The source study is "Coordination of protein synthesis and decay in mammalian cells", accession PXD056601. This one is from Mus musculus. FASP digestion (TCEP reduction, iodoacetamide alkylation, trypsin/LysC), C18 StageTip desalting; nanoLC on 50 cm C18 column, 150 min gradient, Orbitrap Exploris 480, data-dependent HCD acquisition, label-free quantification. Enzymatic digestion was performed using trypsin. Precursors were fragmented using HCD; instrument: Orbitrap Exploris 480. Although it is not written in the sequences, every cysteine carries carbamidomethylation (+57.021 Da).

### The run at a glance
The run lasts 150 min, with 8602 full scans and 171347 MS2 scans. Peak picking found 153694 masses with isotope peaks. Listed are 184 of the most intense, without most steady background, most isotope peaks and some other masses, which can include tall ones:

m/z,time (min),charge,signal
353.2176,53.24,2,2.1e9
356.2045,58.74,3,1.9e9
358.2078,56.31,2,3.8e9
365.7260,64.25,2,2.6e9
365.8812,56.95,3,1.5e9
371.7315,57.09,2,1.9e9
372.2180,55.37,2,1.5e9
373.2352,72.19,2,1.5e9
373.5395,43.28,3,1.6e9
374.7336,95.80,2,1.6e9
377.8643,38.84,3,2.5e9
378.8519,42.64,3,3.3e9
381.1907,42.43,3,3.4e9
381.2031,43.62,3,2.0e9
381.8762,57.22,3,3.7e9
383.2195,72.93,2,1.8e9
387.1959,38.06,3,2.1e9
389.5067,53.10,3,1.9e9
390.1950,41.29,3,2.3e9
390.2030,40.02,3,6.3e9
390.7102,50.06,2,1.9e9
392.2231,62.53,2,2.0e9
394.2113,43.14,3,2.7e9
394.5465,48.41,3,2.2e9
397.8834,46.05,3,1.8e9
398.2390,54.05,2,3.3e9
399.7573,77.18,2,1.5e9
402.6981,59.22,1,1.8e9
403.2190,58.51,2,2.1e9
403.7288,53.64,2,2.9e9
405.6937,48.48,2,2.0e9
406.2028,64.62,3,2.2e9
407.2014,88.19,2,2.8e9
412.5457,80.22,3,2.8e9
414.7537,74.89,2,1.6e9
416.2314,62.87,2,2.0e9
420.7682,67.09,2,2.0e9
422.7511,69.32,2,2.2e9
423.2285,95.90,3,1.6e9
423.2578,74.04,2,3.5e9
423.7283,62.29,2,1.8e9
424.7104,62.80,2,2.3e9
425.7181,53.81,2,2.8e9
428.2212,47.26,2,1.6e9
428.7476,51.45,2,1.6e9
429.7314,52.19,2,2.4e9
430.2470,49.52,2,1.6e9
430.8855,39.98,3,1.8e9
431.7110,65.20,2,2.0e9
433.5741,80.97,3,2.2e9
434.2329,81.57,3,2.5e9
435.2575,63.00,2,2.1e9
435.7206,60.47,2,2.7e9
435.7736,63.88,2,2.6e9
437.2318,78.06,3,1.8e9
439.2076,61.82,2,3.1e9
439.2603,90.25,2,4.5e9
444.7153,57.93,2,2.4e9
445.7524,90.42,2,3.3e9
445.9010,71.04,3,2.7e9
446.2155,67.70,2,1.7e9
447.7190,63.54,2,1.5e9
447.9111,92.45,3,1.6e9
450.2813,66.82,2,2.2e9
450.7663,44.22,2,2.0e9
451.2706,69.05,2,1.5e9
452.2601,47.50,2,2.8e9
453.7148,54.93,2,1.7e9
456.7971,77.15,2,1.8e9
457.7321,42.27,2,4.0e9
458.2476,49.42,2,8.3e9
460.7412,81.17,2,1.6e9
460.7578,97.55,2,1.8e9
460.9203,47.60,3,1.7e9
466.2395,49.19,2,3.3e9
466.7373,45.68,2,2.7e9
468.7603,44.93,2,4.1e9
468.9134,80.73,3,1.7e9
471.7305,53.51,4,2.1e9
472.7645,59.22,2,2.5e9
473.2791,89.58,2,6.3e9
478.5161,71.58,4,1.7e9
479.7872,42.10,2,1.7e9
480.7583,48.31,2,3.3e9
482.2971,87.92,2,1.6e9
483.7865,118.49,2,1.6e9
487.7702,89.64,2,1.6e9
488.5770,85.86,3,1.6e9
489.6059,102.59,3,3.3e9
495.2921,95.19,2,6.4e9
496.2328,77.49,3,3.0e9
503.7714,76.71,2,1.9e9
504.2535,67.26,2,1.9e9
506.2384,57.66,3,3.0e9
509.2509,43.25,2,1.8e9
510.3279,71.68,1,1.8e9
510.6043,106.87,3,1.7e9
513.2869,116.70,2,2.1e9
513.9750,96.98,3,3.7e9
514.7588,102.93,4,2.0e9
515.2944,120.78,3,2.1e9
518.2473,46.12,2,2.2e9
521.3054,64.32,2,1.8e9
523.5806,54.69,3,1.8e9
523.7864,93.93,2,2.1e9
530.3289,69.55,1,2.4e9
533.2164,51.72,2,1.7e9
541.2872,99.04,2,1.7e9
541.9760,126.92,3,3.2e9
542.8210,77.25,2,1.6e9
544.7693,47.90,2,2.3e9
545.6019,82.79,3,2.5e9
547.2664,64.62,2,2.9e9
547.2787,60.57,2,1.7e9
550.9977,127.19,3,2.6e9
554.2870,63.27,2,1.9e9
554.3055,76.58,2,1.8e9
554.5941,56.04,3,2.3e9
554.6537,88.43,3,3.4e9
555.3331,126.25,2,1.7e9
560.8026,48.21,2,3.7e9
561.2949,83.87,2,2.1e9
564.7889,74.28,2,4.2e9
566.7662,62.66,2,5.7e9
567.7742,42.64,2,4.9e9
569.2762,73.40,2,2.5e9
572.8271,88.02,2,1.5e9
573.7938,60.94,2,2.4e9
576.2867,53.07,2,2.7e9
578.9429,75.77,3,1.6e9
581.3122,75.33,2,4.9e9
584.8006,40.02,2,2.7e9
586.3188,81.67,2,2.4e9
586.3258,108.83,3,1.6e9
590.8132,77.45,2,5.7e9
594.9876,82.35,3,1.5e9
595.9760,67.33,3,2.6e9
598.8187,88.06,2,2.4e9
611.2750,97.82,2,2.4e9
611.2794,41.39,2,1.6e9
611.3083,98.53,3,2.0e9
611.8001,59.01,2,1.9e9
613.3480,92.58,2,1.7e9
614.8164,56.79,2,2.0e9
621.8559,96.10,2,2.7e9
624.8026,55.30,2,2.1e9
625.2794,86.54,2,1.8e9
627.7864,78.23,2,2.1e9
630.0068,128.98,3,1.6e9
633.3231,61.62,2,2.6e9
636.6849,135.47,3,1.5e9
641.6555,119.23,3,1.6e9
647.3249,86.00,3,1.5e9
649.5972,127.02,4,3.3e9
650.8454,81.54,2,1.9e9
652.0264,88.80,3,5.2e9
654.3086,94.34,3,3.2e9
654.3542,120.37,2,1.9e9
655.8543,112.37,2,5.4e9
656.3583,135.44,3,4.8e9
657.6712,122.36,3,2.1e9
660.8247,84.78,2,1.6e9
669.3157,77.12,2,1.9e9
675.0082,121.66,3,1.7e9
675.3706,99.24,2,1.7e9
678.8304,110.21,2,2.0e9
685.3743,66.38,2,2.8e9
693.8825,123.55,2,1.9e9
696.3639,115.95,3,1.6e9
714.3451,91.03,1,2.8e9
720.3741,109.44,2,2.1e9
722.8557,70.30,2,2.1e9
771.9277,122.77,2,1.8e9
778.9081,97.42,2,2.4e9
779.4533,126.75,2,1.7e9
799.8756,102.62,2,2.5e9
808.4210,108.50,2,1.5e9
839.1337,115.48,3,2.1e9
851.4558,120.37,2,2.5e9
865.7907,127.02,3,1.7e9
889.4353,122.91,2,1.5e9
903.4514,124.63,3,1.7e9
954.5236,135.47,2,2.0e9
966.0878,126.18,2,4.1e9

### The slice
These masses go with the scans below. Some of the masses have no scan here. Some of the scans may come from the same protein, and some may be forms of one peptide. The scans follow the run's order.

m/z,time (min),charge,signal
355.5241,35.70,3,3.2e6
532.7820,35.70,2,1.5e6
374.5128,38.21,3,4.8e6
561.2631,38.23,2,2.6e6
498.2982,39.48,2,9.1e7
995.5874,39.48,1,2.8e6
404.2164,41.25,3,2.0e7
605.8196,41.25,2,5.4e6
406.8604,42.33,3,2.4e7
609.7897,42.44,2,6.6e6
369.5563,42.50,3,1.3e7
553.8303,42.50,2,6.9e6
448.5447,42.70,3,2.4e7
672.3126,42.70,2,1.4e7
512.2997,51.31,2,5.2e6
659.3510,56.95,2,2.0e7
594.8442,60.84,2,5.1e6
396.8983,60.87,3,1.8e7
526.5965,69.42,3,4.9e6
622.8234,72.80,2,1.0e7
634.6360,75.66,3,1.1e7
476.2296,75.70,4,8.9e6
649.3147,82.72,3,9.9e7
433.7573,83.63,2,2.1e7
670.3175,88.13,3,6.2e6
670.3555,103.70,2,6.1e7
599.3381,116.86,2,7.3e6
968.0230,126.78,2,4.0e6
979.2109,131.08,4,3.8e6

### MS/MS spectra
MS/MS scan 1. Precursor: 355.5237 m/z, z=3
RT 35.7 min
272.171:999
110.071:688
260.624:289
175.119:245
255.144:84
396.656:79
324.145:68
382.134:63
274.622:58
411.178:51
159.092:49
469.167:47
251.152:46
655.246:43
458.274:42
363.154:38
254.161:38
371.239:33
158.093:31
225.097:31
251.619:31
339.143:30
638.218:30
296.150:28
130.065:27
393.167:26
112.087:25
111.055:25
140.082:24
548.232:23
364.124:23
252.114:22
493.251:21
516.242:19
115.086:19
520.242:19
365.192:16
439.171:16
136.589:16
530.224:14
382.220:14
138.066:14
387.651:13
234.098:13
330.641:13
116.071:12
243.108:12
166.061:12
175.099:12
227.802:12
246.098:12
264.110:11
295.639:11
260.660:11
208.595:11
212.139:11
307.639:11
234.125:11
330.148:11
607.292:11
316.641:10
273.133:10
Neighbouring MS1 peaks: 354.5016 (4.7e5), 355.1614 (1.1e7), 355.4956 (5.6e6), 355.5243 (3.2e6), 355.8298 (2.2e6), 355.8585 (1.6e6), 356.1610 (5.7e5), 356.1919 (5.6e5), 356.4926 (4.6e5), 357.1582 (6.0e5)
Possible sequences:
#1 LHNQNSVPR - 99%
Protein: Golgin subfamily A member 3 (Golga3, P55937)
Fragment assignments:
175.119	y1
272.171	y2
136.589	y2^2
371.239	y3
458.274	y4
251.152	b2
365.192	b3
493.251	b4
607.292	b5
158.093	y1-17
254.161	y2-18
255.144	y2-17
295.639	b5-17^2
243.108	int. NQ
110.071	immonium H
112.087	immonium R-17

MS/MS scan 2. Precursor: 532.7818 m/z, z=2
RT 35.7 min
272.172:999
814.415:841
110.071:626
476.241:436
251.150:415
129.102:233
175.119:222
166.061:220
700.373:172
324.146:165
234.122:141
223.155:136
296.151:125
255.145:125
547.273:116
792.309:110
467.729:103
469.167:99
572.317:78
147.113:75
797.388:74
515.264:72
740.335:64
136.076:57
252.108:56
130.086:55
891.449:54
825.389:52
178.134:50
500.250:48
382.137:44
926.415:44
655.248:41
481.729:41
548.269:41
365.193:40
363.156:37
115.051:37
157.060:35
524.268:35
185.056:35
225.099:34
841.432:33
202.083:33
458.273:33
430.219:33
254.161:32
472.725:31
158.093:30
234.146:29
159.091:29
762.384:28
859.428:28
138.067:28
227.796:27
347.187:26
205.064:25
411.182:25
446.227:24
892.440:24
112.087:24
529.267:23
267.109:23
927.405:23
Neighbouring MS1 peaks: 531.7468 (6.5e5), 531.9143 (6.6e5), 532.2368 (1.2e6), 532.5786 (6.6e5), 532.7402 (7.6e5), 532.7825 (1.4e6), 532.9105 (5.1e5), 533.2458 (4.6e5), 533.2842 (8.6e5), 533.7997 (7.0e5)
The same neutral mass as scan 1, at another charge and at about the same time. The peaks in common include that scan's b2, b3, y1, y2 and y4.
Possible sequences:
#1 LHNQNSVPR - 99%
Protein: Golgin subfamily A member 3 (Golga3, P55937)
Fragment assignments:
175.119	y1
272.172	y2
458.273	y4
572.317	y5
700.373	y6
814.415	y7
476.241	y8^2
251.150	b2
365.193	b3
158.093	y1-17
254.161	y2-18
255.145	y2-17
797.388	y7-17
467.729	y8-17^2
347.187	b3-18
223.155	a2
524.268	precursor-17^2
202.083	int. NS
252.108	int. HN
110.071	immonium H
112.087	immonium R-17

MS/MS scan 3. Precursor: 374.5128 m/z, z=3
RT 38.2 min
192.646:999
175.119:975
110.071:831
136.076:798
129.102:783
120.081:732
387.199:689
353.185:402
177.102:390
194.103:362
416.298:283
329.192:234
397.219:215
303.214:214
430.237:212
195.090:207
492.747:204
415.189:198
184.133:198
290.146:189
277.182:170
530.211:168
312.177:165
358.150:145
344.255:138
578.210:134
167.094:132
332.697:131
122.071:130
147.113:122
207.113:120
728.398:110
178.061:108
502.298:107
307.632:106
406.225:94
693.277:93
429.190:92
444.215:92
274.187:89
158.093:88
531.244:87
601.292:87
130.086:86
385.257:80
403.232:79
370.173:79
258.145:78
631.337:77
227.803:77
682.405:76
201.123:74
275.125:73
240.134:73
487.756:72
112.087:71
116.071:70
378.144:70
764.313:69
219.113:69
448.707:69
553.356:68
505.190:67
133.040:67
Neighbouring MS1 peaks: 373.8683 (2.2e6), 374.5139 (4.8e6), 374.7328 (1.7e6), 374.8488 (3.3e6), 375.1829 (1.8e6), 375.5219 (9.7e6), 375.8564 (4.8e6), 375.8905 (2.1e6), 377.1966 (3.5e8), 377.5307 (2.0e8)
Possible sequences:
#1 GFKEEGSPDR - 90%
Protein: Golgin subfamily A member 3 (Golga3, P55937)
Fragment assignments:
175.119	y1
290.146	y2
387.199	y3
194.103	y3^2
158.093	y1-17
370.173	y3-17
177.102	a2
112.087	immonium R-17
120.081	immonium F

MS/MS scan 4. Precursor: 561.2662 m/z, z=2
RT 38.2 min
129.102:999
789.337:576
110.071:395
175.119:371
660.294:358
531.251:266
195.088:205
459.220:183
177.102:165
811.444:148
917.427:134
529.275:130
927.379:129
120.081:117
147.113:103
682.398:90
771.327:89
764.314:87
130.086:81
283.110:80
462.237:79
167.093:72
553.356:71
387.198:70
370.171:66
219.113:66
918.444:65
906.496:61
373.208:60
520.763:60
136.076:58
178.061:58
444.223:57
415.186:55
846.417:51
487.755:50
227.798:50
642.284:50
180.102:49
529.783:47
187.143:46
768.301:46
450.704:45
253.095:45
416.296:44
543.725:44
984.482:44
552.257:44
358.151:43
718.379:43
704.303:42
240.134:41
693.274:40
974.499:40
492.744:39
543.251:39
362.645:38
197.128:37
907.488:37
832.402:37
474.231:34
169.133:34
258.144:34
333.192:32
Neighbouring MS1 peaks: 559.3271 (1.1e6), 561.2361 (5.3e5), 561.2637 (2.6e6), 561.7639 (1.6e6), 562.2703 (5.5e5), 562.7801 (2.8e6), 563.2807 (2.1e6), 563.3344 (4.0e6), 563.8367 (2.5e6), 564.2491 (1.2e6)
Possible sequences:
#1 GFKEEGSPDR - 99%
Protein: Golgin subfamily A member 3 (Golga3, P55937)
Fragment assignments:
175.119	y1
387.198	y3
474.231	y4
531.251	y5
660.294	y6
789.337	y7
917.427	y8
459.220	y8^2
333.192	b3
462.237	b4
370.171	y3-17
642.284	y6-18
771.327	y7-18
450.704	y8-17^2
444.223	b4-18
177.102	a2
552.257	precursor-18^2
120.081	immonium F

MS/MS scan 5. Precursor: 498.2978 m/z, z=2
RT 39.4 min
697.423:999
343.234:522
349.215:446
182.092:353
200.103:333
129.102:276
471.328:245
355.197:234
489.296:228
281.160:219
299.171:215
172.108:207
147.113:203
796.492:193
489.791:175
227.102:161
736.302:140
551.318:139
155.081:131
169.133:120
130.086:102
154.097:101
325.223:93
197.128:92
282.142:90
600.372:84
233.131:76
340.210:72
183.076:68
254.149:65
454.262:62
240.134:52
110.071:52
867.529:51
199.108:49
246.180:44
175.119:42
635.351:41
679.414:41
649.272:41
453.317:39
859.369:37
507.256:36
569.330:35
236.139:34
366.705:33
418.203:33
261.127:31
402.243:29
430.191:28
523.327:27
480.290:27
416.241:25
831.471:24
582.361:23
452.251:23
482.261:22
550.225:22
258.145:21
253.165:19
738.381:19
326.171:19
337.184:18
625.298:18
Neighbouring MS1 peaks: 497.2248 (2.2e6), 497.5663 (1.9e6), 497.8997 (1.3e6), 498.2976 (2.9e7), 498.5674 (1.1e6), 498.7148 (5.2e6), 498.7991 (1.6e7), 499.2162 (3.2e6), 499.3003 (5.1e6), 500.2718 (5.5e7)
Possible sequences:
#1 QAVPEKPVK - 99%
Protein: Activated RNA polymerase II transcriptional coactivator p15 (Sub1, P11031)
Fragment assignments:
147.113	y1
246.180	y2
343.234	y3
471.328	y4
600.372	y5
697.423	y6
349.215	y6^2
796.492	y7
867.529	y8
200.103	b2
299.171	b3
129.102	y1-18
130.086	y1-17
325.223	y3-18
453.317	y4-18
582.361	y5-18
679.414	y6-18
340.210	y6-18^2
182.092	b2-18
183.076	b2-17
281.160	b3-18
282.142	b3-17
507.256	b5-18
635.351	b6-18
366.705	b7-18^2
831.471	b8-18
416.241	b8-18^2
172.108	a2
489.296	precursor-18^2
169.133	int. VP-28
197.128	int. VP
199.108	int. PE-28
227.102	int. PE
240.134	int. EK-18
258.145	int. EK
326.171	int. VPE
337.184	int. PEK-18
355.197	int. PEK
452.251	int. PEKP
454.262	int. VPEK
551.318	int. PEKPV

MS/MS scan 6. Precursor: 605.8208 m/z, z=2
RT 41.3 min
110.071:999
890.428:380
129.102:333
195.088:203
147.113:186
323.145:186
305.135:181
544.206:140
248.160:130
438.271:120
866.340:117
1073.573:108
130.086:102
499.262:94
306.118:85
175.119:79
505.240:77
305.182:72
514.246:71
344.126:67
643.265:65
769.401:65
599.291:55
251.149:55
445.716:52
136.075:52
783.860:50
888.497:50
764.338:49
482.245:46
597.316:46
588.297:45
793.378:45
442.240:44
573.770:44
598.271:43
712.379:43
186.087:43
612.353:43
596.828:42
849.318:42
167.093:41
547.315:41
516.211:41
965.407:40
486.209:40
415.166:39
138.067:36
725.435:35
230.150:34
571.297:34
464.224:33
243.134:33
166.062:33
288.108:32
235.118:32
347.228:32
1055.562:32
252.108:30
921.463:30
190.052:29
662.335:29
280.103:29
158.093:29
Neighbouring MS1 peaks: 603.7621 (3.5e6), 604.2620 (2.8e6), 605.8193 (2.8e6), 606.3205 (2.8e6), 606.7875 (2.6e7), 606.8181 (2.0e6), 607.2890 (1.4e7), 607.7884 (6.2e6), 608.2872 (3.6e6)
Possible sequences:
#1 HGQYLIGHGTK - 99%
Protein: Ephrin type-B receptor 4 (Ephb4, P54761)
Fragment assignments:
147.113	y1
248.160	y2
305.182	y3
442.240	y4
499.262	y5
612.353	y6
725.435	y7
888.497	y8
1073.573	y10
195.088	b2
323.145	b3
486.209	b4
599.291	b5
712.379	b6
769.401	b7
482.245	b9^2
129.102	y1-18
130.086	y1-17
230.150	y2-18
1055.562	y10-18
305.135	b3-18
306.118	b3-17
167.093	a2
571.297	a5
252.108	int. GHG
110.071	immonium H
136.075	immonium Y
Likely co-fragmented peptide: ANHPMDAEVTK [z=2] - b2 186.087, y3 347.228, y6 662.335, y7 793.378, y8 890.428

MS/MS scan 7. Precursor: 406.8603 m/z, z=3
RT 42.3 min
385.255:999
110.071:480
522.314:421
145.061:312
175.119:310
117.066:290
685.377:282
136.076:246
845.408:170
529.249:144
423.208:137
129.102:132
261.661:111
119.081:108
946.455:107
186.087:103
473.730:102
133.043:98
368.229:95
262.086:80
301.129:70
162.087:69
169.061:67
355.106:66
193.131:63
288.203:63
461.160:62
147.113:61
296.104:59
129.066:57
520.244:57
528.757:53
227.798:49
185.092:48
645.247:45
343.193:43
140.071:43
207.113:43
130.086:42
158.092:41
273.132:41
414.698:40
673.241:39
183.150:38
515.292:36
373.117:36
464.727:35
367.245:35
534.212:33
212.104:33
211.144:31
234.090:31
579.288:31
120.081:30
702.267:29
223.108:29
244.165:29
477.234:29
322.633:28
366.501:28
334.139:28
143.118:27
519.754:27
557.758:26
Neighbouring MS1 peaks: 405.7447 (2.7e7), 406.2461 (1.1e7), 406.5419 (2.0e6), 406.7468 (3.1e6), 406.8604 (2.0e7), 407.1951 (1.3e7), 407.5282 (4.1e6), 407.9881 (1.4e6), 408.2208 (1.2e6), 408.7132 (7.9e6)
Possible sequences:
#1 SGQTCYHPIR - 99%
Protein: Cathepsin Z (Ctsz, Q9WUU7)
Fragment assignments:
175.119	y1
288.203	y2
385.255	y3
193.131	y3^2
522.314	y4
261.661	y4^2
685.377	y5
343.193	y5^2
845.408	y6
423.208	y6^2
946.455	y7
473.730	y7^2
145.061	b2
158.092	y1-17
367.245	y3-18
368.229	y3-17
414.698	y6-17^2
464.727	y7-18^2
528.757	y8-18^2
529.249	y8-17^2
557.758	y9-17^2
117.066	a2
183.150	int. PI-28
186.087	int. GQ
211.144	int. PI
234.090	int. TC-28
262.086	int. TC
273.132	int. YH-28
301.129	int. YH
461.160	int. CYH
110.071	immonium H
133.043	immonium C(cam)
136.076	immonium Y

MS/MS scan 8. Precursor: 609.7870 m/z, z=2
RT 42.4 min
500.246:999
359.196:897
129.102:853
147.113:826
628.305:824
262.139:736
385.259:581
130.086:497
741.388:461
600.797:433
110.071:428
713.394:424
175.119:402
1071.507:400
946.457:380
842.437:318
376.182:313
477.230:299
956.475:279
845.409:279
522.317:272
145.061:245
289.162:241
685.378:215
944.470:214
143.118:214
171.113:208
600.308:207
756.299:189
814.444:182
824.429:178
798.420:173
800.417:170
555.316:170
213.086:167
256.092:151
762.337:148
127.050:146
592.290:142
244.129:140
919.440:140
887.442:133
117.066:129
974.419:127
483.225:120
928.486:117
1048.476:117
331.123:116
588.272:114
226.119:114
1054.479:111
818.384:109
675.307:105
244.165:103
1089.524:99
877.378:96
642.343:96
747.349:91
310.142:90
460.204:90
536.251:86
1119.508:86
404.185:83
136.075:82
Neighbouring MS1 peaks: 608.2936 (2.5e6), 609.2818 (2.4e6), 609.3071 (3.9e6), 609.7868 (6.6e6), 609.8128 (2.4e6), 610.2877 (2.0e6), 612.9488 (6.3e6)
Same neutral mass as scan 7, at another charge and at about the same time. Shared peaks include scan 7's b2, y1, y3, y4, y5, y6 and y7.
Possible sequences:
#1 SGQTCYHPIR - 99%
Protein: Cathepsin Z (Ctsz, Q9WUU7)
Fragment assignments:
175.119	y1
385.259	y3
522.317	y4
685.378	y5
845.409	y6
946.457	y7
145.061	b2
127.050	b2-18
256.092	b3-17
117.066	a2
110.071	immonium H
136.075	immonium Y
Likely co-fragmented peptide: GSEGSGTSPVPDK [z=2] - y1 147.113, y2 262.139, b4 331.123, y5 555.316, y6 642.343, y8 800.417, y9 887.442, y10 944.470

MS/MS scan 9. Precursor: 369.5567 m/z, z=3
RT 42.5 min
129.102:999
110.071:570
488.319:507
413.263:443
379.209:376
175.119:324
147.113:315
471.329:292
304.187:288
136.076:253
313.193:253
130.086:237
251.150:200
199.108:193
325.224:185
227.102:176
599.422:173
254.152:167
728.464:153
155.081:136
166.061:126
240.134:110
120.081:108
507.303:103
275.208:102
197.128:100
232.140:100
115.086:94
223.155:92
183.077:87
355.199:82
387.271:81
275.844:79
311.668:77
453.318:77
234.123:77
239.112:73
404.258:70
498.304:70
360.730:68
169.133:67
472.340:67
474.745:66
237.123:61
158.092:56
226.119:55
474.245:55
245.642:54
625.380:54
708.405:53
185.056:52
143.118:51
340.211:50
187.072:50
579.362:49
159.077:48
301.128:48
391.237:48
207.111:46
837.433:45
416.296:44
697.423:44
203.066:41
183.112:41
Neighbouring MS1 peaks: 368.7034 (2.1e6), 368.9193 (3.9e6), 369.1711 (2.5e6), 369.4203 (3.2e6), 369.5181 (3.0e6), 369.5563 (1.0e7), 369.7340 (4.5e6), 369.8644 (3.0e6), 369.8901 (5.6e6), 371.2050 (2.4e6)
Possible sequences:
#1 (-17.03)-QAVPEKPVKK - 99%
Protein: Activated RNA polymerase II transcriptional coactivator p15 (Sub1, P11031)
Fragment assignments:
147.113	y1
275.208	y2
471.329	y4
599.422	y5
728.464	y6
413.263	y7^2
275.844	y7^3
183.077	b2
129.102	y1-18
130.086	y1-17
453.318	y4-18
404.258	y7-18^2
155.081	a2
254.152	a3
325.224	int. KPV
355.199	int. PEK

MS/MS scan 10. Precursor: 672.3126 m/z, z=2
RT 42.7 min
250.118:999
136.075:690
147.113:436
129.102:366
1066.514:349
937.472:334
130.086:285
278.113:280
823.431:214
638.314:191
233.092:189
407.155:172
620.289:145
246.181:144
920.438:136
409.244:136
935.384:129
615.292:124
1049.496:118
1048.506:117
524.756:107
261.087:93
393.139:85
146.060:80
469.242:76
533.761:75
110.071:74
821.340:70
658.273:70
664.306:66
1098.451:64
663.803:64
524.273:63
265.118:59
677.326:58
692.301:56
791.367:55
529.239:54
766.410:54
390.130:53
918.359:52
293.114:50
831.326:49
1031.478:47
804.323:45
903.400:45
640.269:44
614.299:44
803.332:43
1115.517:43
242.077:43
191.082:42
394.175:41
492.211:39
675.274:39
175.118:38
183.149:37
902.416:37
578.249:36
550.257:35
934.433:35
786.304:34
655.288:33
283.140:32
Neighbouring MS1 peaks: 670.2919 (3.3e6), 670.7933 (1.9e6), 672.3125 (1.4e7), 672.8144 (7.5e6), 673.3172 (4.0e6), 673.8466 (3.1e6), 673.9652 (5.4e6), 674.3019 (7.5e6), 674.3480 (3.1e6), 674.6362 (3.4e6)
Possible sequences:
#1 NYENGKNDYVK - 99%
Protein: Glutathione S-transferase P 2 (Gstp2, P46425) (or a close relative)
Fragment assignments:
147.113	y1
246.181	y2
409.244	y3
524.273	y4
638.314	y5
766.410	y6
823.431	y7
937.472	y8
469.242	y8^2
1066.514	y9
533.761	y9^2
615.292	y10^2
278.113	b2
407.155	b3
935.384	b8
1098.451	b9
129.102	y1-18
130.086	y1-17
920.438	y8-17
1048.506	y9-18
1049.496	y9-17
524.756	y9-18^2
261.087	b2-17
390.130	b3-17
803.332	b7-17
918.359	b8-17
250.118	a2
663.803	precursor-17^2
265.118	int. YE-28
293.114	int. YE
393.139	int. NDY
492.211	int. NDYV
136.075	immonium Y
664.306	precursor-17^2+i

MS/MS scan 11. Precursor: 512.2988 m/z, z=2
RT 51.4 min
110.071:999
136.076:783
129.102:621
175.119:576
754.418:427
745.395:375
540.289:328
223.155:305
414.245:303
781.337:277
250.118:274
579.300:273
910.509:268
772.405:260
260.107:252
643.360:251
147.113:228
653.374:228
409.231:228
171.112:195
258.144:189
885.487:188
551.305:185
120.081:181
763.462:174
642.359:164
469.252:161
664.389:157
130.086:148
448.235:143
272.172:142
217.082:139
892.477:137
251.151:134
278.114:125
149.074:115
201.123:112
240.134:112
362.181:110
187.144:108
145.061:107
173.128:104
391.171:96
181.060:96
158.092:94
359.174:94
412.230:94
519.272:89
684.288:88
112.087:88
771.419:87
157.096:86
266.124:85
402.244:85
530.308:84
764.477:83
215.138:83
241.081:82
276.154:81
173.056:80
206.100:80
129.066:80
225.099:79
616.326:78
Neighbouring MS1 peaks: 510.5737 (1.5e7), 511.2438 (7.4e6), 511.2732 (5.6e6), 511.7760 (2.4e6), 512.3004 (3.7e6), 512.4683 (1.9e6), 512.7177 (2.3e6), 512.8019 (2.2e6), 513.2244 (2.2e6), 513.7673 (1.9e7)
Possible sequences:
#1 IGVTLAGHQK - 99%
Protein: Ephrin type-B receptor 4 (Ephb4, P54761) (or a close relative)
Fragment assignments:
147.113	y1
412.230	y3
469.252	y4
540.289	y5
653.374	y6
754.418	y7
910.509	y9
171.112	b2
129.102	y1-18
130.086	y1-17
258.144	y2-17
266.124	int. AGH
110.071	immonium H

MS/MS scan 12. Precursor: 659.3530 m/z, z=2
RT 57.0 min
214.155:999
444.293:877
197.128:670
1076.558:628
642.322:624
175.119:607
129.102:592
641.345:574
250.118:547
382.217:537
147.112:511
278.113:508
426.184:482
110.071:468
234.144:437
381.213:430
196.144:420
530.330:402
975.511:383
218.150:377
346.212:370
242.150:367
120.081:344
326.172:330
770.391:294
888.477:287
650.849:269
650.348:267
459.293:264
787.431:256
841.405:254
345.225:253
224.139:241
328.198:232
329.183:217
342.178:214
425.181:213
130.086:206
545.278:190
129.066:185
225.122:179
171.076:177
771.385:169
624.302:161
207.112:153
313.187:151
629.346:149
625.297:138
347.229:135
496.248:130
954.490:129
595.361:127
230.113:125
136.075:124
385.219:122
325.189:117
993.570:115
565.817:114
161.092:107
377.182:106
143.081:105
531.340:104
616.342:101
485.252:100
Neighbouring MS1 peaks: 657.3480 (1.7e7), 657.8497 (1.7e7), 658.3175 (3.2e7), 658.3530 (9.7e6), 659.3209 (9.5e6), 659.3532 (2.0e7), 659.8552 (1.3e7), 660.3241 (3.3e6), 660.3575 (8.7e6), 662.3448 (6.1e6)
Possible sequences:
#1 QLTSTQEALQAK - 99%
Protein: Golgin subfamily A member 3 (Golga3, P55937)
Fragment assignments:
147.112	y1
218.150	y2
346.212	y3
459.293	y4
530.330	y5
787.431	y7
888.477	y8
975.511	y9
1076.558	y10
242.150	b2
129.102	y1-18
130.086	y1-17
328.198	y3-18
329.183	y3-17
224.139	b2-18
225.122	b2-17
325.189	b3-18
326.172	b3-17
841.405	b8-18
954.490	b9-18
214.155	a2
650.348	precursor-18^2
230.113	int. TQ
313.187	int. ALQ
650.849	precursor-18^2+i

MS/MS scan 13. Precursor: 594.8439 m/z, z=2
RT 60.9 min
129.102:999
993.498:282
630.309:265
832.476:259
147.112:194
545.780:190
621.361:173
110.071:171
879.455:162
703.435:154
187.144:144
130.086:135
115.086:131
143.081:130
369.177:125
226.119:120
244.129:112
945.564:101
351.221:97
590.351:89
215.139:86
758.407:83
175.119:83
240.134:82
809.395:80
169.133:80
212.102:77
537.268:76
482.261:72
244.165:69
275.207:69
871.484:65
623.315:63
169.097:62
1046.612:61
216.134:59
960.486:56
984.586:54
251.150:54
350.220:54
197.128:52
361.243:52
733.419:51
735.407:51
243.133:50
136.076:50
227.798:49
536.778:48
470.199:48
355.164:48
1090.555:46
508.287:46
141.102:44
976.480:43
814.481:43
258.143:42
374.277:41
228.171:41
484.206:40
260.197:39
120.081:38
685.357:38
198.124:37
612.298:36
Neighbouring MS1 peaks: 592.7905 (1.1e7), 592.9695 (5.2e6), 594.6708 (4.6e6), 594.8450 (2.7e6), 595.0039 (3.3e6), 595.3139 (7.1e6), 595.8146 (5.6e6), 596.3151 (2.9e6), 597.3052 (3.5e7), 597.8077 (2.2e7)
Possible sequences:
#1 AATLELSEVKK - 99%
Protein: Golgin subfamily A member 3 (Golga3, P55937)
Fragment assignments:
147.112	y1
275.207	y2
374.277	y3
590.351	y5
703.435	y6
832.476	y7
945.564	y8
1046.612	y9
143.081	b2
244.129	b3
129.102	y1-18
130.086	y1-17
226.119	b3-18
115.086	a2
216.134	a3
Likely co-fragmented peptide: VPNGSNPYTLK [z=2] - b2 197.128, y2 260.197, y3 361.243, y5 621.361, y6 735.407, y8 879.455, y9 993.498, y10 1090.555

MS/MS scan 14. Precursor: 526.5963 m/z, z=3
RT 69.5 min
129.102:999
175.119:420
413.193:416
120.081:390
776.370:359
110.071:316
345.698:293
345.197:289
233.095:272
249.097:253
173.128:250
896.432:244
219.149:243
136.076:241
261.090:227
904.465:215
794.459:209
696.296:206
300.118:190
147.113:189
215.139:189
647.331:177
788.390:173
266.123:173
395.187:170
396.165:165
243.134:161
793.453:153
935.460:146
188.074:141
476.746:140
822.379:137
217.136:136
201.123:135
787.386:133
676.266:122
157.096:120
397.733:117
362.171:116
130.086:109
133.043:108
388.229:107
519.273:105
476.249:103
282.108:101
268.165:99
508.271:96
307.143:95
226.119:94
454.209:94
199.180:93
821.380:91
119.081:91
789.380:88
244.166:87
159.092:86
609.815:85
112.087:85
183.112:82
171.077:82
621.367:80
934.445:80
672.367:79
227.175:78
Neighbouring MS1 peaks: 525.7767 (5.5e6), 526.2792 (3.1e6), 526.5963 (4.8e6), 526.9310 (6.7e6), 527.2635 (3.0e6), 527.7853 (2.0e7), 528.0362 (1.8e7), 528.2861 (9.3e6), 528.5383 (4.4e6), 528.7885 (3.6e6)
Possible sequences:
#1 MEVNSLKEQMAAAR - 99%
Protein: Golgin subfamily A member 3 (Golga3, P55937)
Fragment assignments:
175.119	y1
388.229	y4
519.273	y5
647.331	y6
776.370	y7
904.465	y8
609.815	y11^2
261.090	b2
233.095	a2
112.087	immonium R-17

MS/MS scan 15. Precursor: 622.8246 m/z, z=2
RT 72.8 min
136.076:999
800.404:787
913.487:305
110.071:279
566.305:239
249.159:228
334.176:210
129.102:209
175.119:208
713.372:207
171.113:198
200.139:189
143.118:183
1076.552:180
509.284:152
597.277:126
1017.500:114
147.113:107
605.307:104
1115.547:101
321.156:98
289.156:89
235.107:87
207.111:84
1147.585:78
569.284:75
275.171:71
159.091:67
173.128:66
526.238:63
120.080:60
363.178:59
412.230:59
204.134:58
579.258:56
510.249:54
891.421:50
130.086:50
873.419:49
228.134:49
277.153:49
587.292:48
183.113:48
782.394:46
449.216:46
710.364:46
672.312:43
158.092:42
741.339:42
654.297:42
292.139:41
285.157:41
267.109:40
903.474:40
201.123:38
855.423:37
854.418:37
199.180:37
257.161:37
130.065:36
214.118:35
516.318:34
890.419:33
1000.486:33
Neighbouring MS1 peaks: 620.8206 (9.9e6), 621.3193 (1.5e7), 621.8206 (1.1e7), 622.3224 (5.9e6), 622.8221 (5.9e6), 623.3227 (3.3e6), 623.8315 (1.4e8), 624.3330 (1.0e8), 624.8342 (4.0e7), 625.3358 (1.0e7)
Possible sequences:
#1 NLNNCLQQLK - 90%
Protein: Golgin subfamily A member 3 (Golga3, P55937)
Fragment assignments:
147.113	y1
516.318	y4
903.474	y7
1017.500	y8
228.134	b2
129.102	y1-18
130.086	y1-17
1000.486	y8-17
200.139	a2

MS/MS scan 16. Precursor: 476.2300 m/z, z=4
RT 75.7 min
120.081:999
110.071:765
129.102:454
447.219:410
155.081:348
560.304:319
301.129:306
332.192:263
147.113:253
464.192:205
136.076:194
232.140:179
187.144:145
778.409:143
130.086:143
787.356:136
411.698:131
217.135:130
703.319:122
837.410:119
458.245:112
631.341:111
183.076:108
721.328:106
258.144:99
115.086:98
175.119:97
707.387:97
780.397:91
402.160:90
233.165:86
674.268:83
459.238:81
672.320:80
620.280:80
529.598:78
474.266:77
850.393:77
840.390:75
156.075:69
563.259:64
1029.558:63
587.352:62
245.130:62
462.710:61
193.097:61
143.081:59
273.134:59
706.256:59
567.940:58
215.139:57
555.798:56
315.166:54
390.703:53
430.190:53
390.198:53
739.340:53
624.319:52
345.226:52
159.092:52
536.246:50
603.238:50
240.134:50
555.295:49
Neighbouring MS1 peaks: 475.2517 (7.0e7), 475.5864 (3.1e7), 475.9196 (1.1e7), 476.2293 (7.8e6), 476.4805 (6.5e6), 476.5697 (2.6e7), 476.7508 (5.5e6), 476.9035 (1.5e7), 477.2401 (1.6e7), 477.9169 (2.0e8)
Possible sequences:
#1 EADSREDAIHFLQNEK - 99%
Protein: Golgin subfamily A member 3 (Golga3, P55937)
Fragment assignments:
147.113	y1
390.198	y3
631.341	y5
778.409	y6
529.598	y13^3
567.940	y14^3
402.160	b7^2
129.102	y1-18
130.086	y1-17
258.144	y2-18
183.076	b2-18
110.071	immonium H
120.081	immonium F
Likely co-fragmented peptide: YHYVGTFLDGQK [z=3] - b2 301.129, y3 332.192, y4 447.219, b3 464.192, y5 560.304, b4 563.259, b5 620.280, b6 721.328

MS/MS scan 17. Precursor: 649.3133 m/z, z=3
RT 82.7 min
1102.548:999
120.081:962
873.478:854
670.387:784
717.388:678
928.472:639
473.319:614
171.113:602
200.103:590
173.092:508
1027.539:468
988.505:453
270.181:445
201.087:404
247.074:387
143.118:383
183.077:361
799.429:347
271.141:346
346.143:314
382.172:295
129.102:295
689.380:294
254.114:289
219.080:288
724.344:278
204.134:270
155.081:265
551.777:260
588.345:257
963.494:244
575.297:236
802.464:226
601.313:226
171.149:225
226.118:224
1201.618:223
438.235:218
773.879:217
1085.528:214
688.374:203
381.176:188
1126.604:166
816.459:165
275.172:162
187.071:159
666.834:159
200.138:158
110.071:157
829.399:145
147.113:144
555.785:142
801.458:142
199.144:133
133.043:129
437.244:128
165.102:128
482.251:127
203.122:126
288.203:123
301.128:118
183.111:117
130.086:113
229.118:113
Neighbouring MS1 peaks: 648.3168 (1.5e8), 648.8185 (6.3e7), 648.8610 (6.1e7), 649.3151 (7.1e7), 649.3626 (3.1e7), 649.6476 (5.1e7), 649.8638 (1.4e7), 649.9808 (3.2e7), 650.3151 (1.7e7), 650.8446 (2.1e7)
Possible sequences:
#1 EAAQVDMVNDGVEDLRGK - 99%
Protein: Glutathione S-transferase P 2 (Gstp2, P46425)
Fragment assignments:
147.113	y1
204.134	y2
473.319	y4
588.345	y5
717.388	y6
816.459	y7
873.478	y8
437.244	y8^2
988.505	y9
1102.548	y10
551.777	y10^2
1201.618	y11
601.313	y11^2
666.834	y12^2
724.344	y13^2
773.879	y14^2
201.087	b2
129.102	y1-18
130.086	y1-17
799.429	y7-17
1085.528	y10-17
829.399	y15-17^2
183.077	b2-18
254.114	b3-18
382.172	b4-18
173.092	a2
200.103	int. AQ
219.080	int. DM-28
229.118	int. VE
247.074	int. DM
271.141	int. AAQ
346.143	int. VDM
Likely co-fragmented peptide: AVVVEEPVGELR [z=2] - b2 171.113, b3 270.181, y2 288.203, y6 670.387, y8 928.472, y9 1027.539, y10 1126.604

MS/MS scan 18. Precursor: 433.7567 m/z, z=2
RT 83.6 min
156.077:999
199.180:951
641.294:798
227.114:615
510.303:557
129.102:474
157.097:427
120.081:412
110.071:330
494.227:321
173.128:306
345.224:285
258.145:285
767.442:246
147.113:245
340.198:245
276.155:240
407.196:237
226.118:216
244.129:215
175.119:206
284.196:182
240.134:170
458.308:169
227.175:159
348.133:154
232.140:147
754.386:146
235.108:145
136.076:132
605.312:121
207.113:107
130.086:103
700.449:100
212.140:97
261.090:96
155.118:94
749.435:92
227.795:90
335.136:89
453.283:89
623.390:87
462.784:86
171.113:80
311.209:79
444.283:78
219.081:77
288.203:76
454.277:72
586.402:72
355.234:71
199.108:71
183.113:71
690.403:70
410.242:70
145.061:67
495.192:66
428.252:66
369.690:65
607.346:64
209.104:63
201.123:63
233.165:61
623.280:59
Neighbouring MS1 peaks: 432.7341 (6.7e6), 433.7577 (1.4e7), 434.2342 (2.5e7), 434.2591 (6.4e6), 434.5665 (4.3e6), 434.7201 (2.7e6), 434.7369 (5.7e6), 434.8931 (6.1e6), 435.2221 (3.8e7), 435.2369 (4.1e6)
Possible sequences:
#1 VGSLGLLAH - 99%
Protein: Golgin subfamily A member 3 (Golga3, P55937)
Fragment assignments:
156.077	y1
227.114	y2
340.198	y3
453.283	y4
510.303	y5
623.390	y6
767.442	y8
157.097	b2
244.129	b3
209.104	y2-18
749.435	y8-18
226.118	b3-18
129.102	a2
240.134	int. GSL-18
258.145	int. GSL
284.196	int. LGL
355.234	int. GLLA
110.071	immonium H

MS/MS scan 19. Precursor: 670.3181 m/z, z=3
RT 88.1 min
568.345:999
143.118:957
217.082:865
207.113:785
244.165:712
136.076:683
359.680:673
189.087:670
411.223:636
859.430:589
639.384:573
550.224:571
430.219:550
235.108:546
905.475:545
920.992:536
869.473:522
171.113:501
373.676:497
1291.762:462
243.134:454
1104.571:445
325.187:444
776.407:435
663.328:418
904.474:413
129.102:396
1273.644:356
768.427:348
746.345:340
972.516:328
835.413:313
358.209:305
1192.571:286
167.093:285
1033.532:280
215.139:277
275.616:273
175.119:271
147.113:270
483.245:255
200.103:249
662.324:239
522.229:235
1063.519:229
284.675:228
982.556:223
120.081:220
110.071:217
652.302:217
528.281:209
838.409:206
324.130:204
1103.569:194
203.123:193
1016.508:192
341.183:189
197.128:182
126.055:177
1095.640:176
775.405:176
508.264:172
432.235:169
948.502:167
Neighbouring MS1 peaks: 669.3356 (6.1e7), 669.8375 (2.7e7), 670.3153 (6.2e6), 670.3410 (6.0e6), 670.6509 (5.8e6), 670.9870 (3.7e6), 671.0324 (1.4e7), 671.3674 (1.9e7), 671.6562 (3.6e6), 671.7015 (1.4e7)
Possible sequences:
#1 SELEMVQEDLSETQKDK - 90%
Protein: Golgin subfamily A member 3 (Golga3, P55937)
Fragment assignments:
147.113	y1
835.413	y7
948.502	y8
1063.519	y9
1192.571	y10
217.082	b2
129.102	y1-18
652.302	y11-17^2
189.087	a2

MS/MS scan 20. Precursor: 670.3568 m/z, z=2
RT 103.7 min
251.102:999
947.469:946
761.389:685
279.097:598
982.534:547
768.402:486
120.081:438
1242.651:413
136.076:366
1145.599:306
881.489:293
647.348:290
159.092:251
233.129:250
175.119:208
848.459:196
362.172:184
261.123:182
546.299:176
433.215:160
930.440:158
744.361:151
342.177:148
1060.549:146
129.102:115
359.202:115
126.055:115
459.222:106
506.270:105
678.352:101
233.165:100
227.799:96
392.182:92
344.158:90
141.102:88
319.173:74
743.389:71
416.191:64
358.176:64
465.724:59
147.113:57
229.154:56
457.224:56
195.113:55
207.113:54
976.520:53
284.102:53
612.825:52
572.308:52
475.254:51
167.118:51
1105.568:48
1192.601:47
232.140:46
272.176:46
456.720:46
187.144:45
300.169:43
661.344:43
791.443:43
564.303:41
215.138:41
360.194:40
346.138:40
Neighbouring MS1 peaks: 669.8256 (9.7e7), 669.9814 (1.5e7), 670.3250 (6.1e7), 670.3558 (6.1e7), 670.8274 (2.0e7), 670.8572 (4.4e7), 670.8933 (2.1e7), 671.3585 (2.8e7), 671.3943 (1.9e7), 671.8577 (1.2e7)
Possible sequences:
#1 PPYTIVYFPSR - 99%
Protein: a variant or close relative of Glutathione S-transferase P 2 (Gstp2, P46425)
Fragment assignments:
175.119	y1
359.202	y3
506.270	y4
768.402	y6
881.489	y7
982.534	y8
1145.599	y9
1242.651	y10
195.113	b2
358.176	b3
459.222	b4
572.308	b5
342.177	y3-17
564.303	y9-18^2
612.825	y10-18^2
1060.549	b9-18
167.118	a2
661.344	precursor-18^2
344.158	int. PYT-18
362.172	int. PYT
475.254	int. PYTI
120.081	immonium F
136.076	immonium Y
Likely co-fragmented peptide: DYIWNTLNSGR [z=2] - y2 232.140, b2 279.097, y3 319.173, b3 392.182, y4 433.215, y5 546.299, y6 647.348, y7 761.389, y8 947.469

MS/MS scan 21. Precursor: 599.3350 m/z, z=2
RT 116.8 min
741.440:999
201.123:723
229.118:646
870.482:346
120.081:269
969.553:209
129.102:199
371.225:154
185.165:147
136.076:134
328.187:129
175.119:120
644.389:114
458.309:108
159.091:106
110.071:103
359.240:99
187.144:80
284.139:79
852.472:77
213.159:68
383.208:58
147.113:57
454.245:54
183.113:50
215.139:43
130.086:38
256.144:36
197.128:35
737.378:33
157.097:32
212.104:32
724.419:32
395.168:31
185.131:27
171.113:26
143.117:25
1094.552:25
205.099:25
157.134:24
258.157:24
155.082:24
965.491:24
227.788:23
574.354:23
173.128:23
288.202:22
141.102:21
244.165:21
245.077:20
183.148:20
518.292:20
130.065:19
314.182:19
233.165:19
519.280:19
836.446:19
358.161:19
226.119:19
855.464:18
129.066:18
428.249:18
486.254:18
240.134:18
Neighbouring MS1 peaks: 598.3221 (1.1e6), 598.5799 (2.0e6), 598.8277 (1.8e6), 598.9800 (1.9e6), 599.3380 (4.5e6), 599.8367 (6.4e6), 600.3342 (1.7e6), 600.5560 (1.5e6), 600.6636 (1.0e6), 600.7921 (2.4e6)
Possible sequences:
#1 DLVEPWVAIR - 99%
Protein: Ephrin type-B receptor 4 (Ephb4, P54761)
Fragment assignments:
175.119	y1
288.202	y2
359.240	y3
458.309	y4
644.389	y5
741.440	y6
371.225	y6^2
870.482	y7
969.553	y8
229.118	b2
328.187	b3
314.182	y5-17^2
724.419	y6-17
852.472	y7-18
201.123	a2
143.117	int. VA-28
171.113	int. VA
185.165	int. LV-28
213.159	int. LV
256.144	int. PW-28
284.139	int. PW
383.208	int. PWV
454.245	int. PWVA
159.091	immonium W

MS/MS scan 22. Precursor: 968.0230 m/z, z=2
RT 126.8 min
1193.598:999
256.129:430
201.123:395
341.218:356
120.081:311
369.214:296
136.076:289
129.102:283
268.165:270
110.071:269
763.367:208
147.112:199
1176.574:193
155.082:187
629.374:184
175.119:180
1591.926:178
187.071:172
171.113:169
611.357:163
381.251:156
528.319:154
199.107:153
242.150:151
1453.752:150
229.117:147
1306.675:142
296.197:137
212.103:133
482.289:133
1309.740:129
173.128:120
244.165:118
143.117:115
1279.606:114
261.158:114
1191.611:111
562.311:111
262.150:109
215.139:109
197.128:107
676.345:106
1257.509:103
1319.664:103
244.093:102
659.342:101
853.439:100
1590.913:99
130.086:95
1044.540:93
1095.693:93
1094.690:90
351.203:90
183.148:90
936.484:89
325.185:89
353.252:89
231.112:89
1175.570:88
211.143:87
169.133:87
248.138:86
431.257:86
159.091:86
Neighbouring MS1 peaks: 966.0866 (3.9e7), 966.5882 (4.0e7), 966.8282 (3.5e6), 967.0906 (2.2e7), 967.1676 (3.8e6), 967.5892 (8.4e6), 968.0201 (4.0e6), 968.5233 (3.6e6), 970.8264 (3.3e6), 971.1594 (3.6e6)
Possible sequences:
#1 TPGIIFIPGYLSNMNGIK - 99%
Protein: Palmitoyl-protein thioesterase ABHD10, mitochondrial (Abhd10, Q6PE15)
Fragment assignments:
147.112	y1
431.257	y4
676.345	y6
763.367	y7
1193.598	y11
1306.675	y12
1453.752	y13
199.107	b2
256.129	b3
369.214	b4
629.374	b6
129.102	y1-18
130.086	y1-17
1176.574	y11-17
351.203	b4-18
611.357	b6-18
171.113	a2
341.218	a4
155.082	int. PG
173.128	int. LS-28
183.148	int. IP-28
201.123	int. LS
211.143	int. IP
261.158	int. IF
268.165	int. PGI
381.251	int. PGII
528.319	int. PGIIF
120.081	immonium F
136.076	immonium Y

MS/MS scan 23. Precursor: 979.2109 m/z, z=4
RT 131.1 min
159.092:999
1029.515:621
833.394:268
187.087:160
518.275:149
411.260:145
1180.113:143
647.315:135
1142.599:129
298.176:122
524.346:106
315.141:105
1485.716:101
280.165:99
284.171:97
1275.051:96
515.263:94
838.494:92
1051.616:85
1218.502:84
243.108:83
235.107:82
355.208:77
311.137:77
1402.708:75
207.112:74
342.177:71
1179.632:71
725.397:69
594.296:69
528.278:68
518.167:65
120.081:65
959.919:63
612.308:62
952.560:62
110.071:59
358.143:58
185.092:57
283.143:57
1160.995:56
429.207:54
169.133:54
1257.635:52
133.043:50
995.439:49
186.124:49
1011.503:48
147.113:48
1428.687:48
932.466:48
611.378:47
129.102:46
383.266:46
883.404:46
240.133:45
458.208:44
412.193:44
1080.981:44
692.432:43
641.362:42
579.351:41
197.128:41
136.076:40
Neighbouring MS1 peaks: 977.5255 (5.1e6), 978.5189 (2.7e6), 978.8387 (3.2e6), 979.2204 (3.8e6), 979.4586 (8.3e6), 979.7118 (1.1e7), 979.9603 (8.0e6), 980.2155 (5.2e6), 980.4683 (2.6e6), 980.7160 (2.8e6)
Possible sequences:
#1 GAWPSILLSVQNVIDCGNAGSCEGGNDLPVWEYAHK - 99%
Protein: Cathepsin Z (Ctsz, Q9WUU7)
Fragment assignments:
147.113	y1
284.171	y2
355.208	y3
518.275	y4
647.315	y5
833.394	y6
932.466	y7
1029.515	y8
515.263	y8^2
1142.599	y9
1257.635	y10
1428.687	y12
1485.716	y13
959.919	y17^2
995.439	y18^2
1080.981	y20^2
1160.995	y21^2
1218.502	y22^2
1275.051	y23^2
883.404	y24^3
315.141	b3
412.193	b4
612.308	b6
725.397	b7
838.494	b8
129.102	y1-18
1011.503	y8-18
594.296	b6-18
169.133	int. PV-28
185.092	int. PS
197.128	int. PV
207.112	int. YA-28
235.107	int. YA
243.108	int. QN
280.165	int. PSI-18
298.176	int. PSI
342.177	int. VQN
411.260	int. PSIL
429.207	int. SVQN
524.346	int. PSILL
611.378	int. PSILLS
110.071	immonium H
133.043	immonium C(cam)
136.076	immonium Y
159.092	immonium W

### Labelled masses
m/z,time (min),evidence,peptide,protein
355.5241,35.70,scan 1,LHNQNSVPR,Golga3
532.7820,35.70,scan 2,LHNQNSVPR,Golga3
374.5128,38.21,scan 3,GFKEEGSPDR,Golga3
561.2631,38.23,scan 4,GFKEEGSPDR,Golga3
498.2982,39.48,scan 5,QAVPEKPVK,Sub1
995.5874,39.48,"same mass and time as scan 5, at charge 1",QAVPEKPVK,Sub1
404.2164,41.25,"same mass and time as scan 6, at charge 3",HGQYLIGHGTK,Ephb4
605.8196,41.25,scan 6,HGQYLIGHGTK,Ephb4
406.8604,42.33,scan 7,SGQTCYHPIR,Ctsz
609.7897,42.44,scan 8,SGQTCYHPIR,Ctsz
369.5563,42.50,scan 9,(-17.03)-QAVPEKPVKK,Sub1
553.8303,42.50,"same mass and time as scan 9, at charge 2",(-17.03)-QAVPEKPVKK,Sub1
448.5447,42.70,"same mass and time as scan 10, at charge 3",NYENGKNDYVK,Gstp2 (or a close relative)
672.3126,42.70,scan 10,NYENGKNDYVK,Gstp2 (or a close relative)
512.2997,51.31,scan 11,IGVTLAGHQK,Ephb4 (or a close relative)
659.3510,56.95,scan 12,QLTSTQEALQAK,Golga3
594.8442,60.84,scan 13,AATLELSEVKK,Golga3
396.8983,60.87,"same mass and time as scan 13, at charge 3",AATLELSEVKK,Golga3
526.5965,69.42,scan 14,MEVNSLKEQMAAAR,Golga3
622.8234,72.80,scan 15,NLNNCLQQLK,Golga3
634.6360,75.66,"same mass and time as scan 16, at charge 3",EADSREDAIHFLQNEK,Golga3
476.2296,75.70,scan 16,EADSREDAIHFLQNEK,Golga3
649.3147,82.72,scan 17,EAAQVDMVNDGVEDLRGK,Gstp2
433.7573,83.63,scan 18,VGSLGLLAH,Golga3
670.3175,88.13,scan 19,SELEMVQEDLSETQKDK,Golga3
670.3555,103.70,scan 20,PPYTIVYFPSR,a variant or close relative of Gstp2
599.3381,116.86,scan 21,DLVEPWVAIR,Ephb4
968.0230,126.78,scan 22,TPGIIFIPGYLSNMNGIK,Abhd10
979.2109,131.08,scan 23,GAWPSILLSVQNVIDCGNAGSCEGGNDLPVWEYAHK,Ctsz

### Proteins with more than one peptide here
- Scans 1, 2, 3, 4, 12, 13, 14, 15, 16, 18 and 19: 9 peptides of Golgin subfamily A member 3 (Golga3, P55937). These scans cover residues 54-63, 223-231, 721-732, 756-771, 1182-1195, 1207-1217, 1326-1342, 1422-1431 and 1474-1482 of its 1487 residues.
- Scans 5 and 9: 2 peptides of Activated RNA polymerase II transcriptional coactivator p15 (Sub1, P11031). These scans cover residues 30-39 of its 127 residues.
- Scans 6, 11 and 21: 3 peptides of Ephrin type-B receptor 4 (Ephb4, P54761). These scans cover residues 385-394, 578-588 and 950-959 of its 987 residues. 1 of the peptides could also come from a close relative.
- Scans 7, 8 and 23: 2 peptides of Cathepsin Z (Ctsz, Q9WUU7). These scans cover residues 31-40 and 113-148 of its 306 residues.
- Scans 10, 17 and 20: 3 peptides of Glutathione S-transferase P 2 (Gstp2, P46425) or of its close relatives.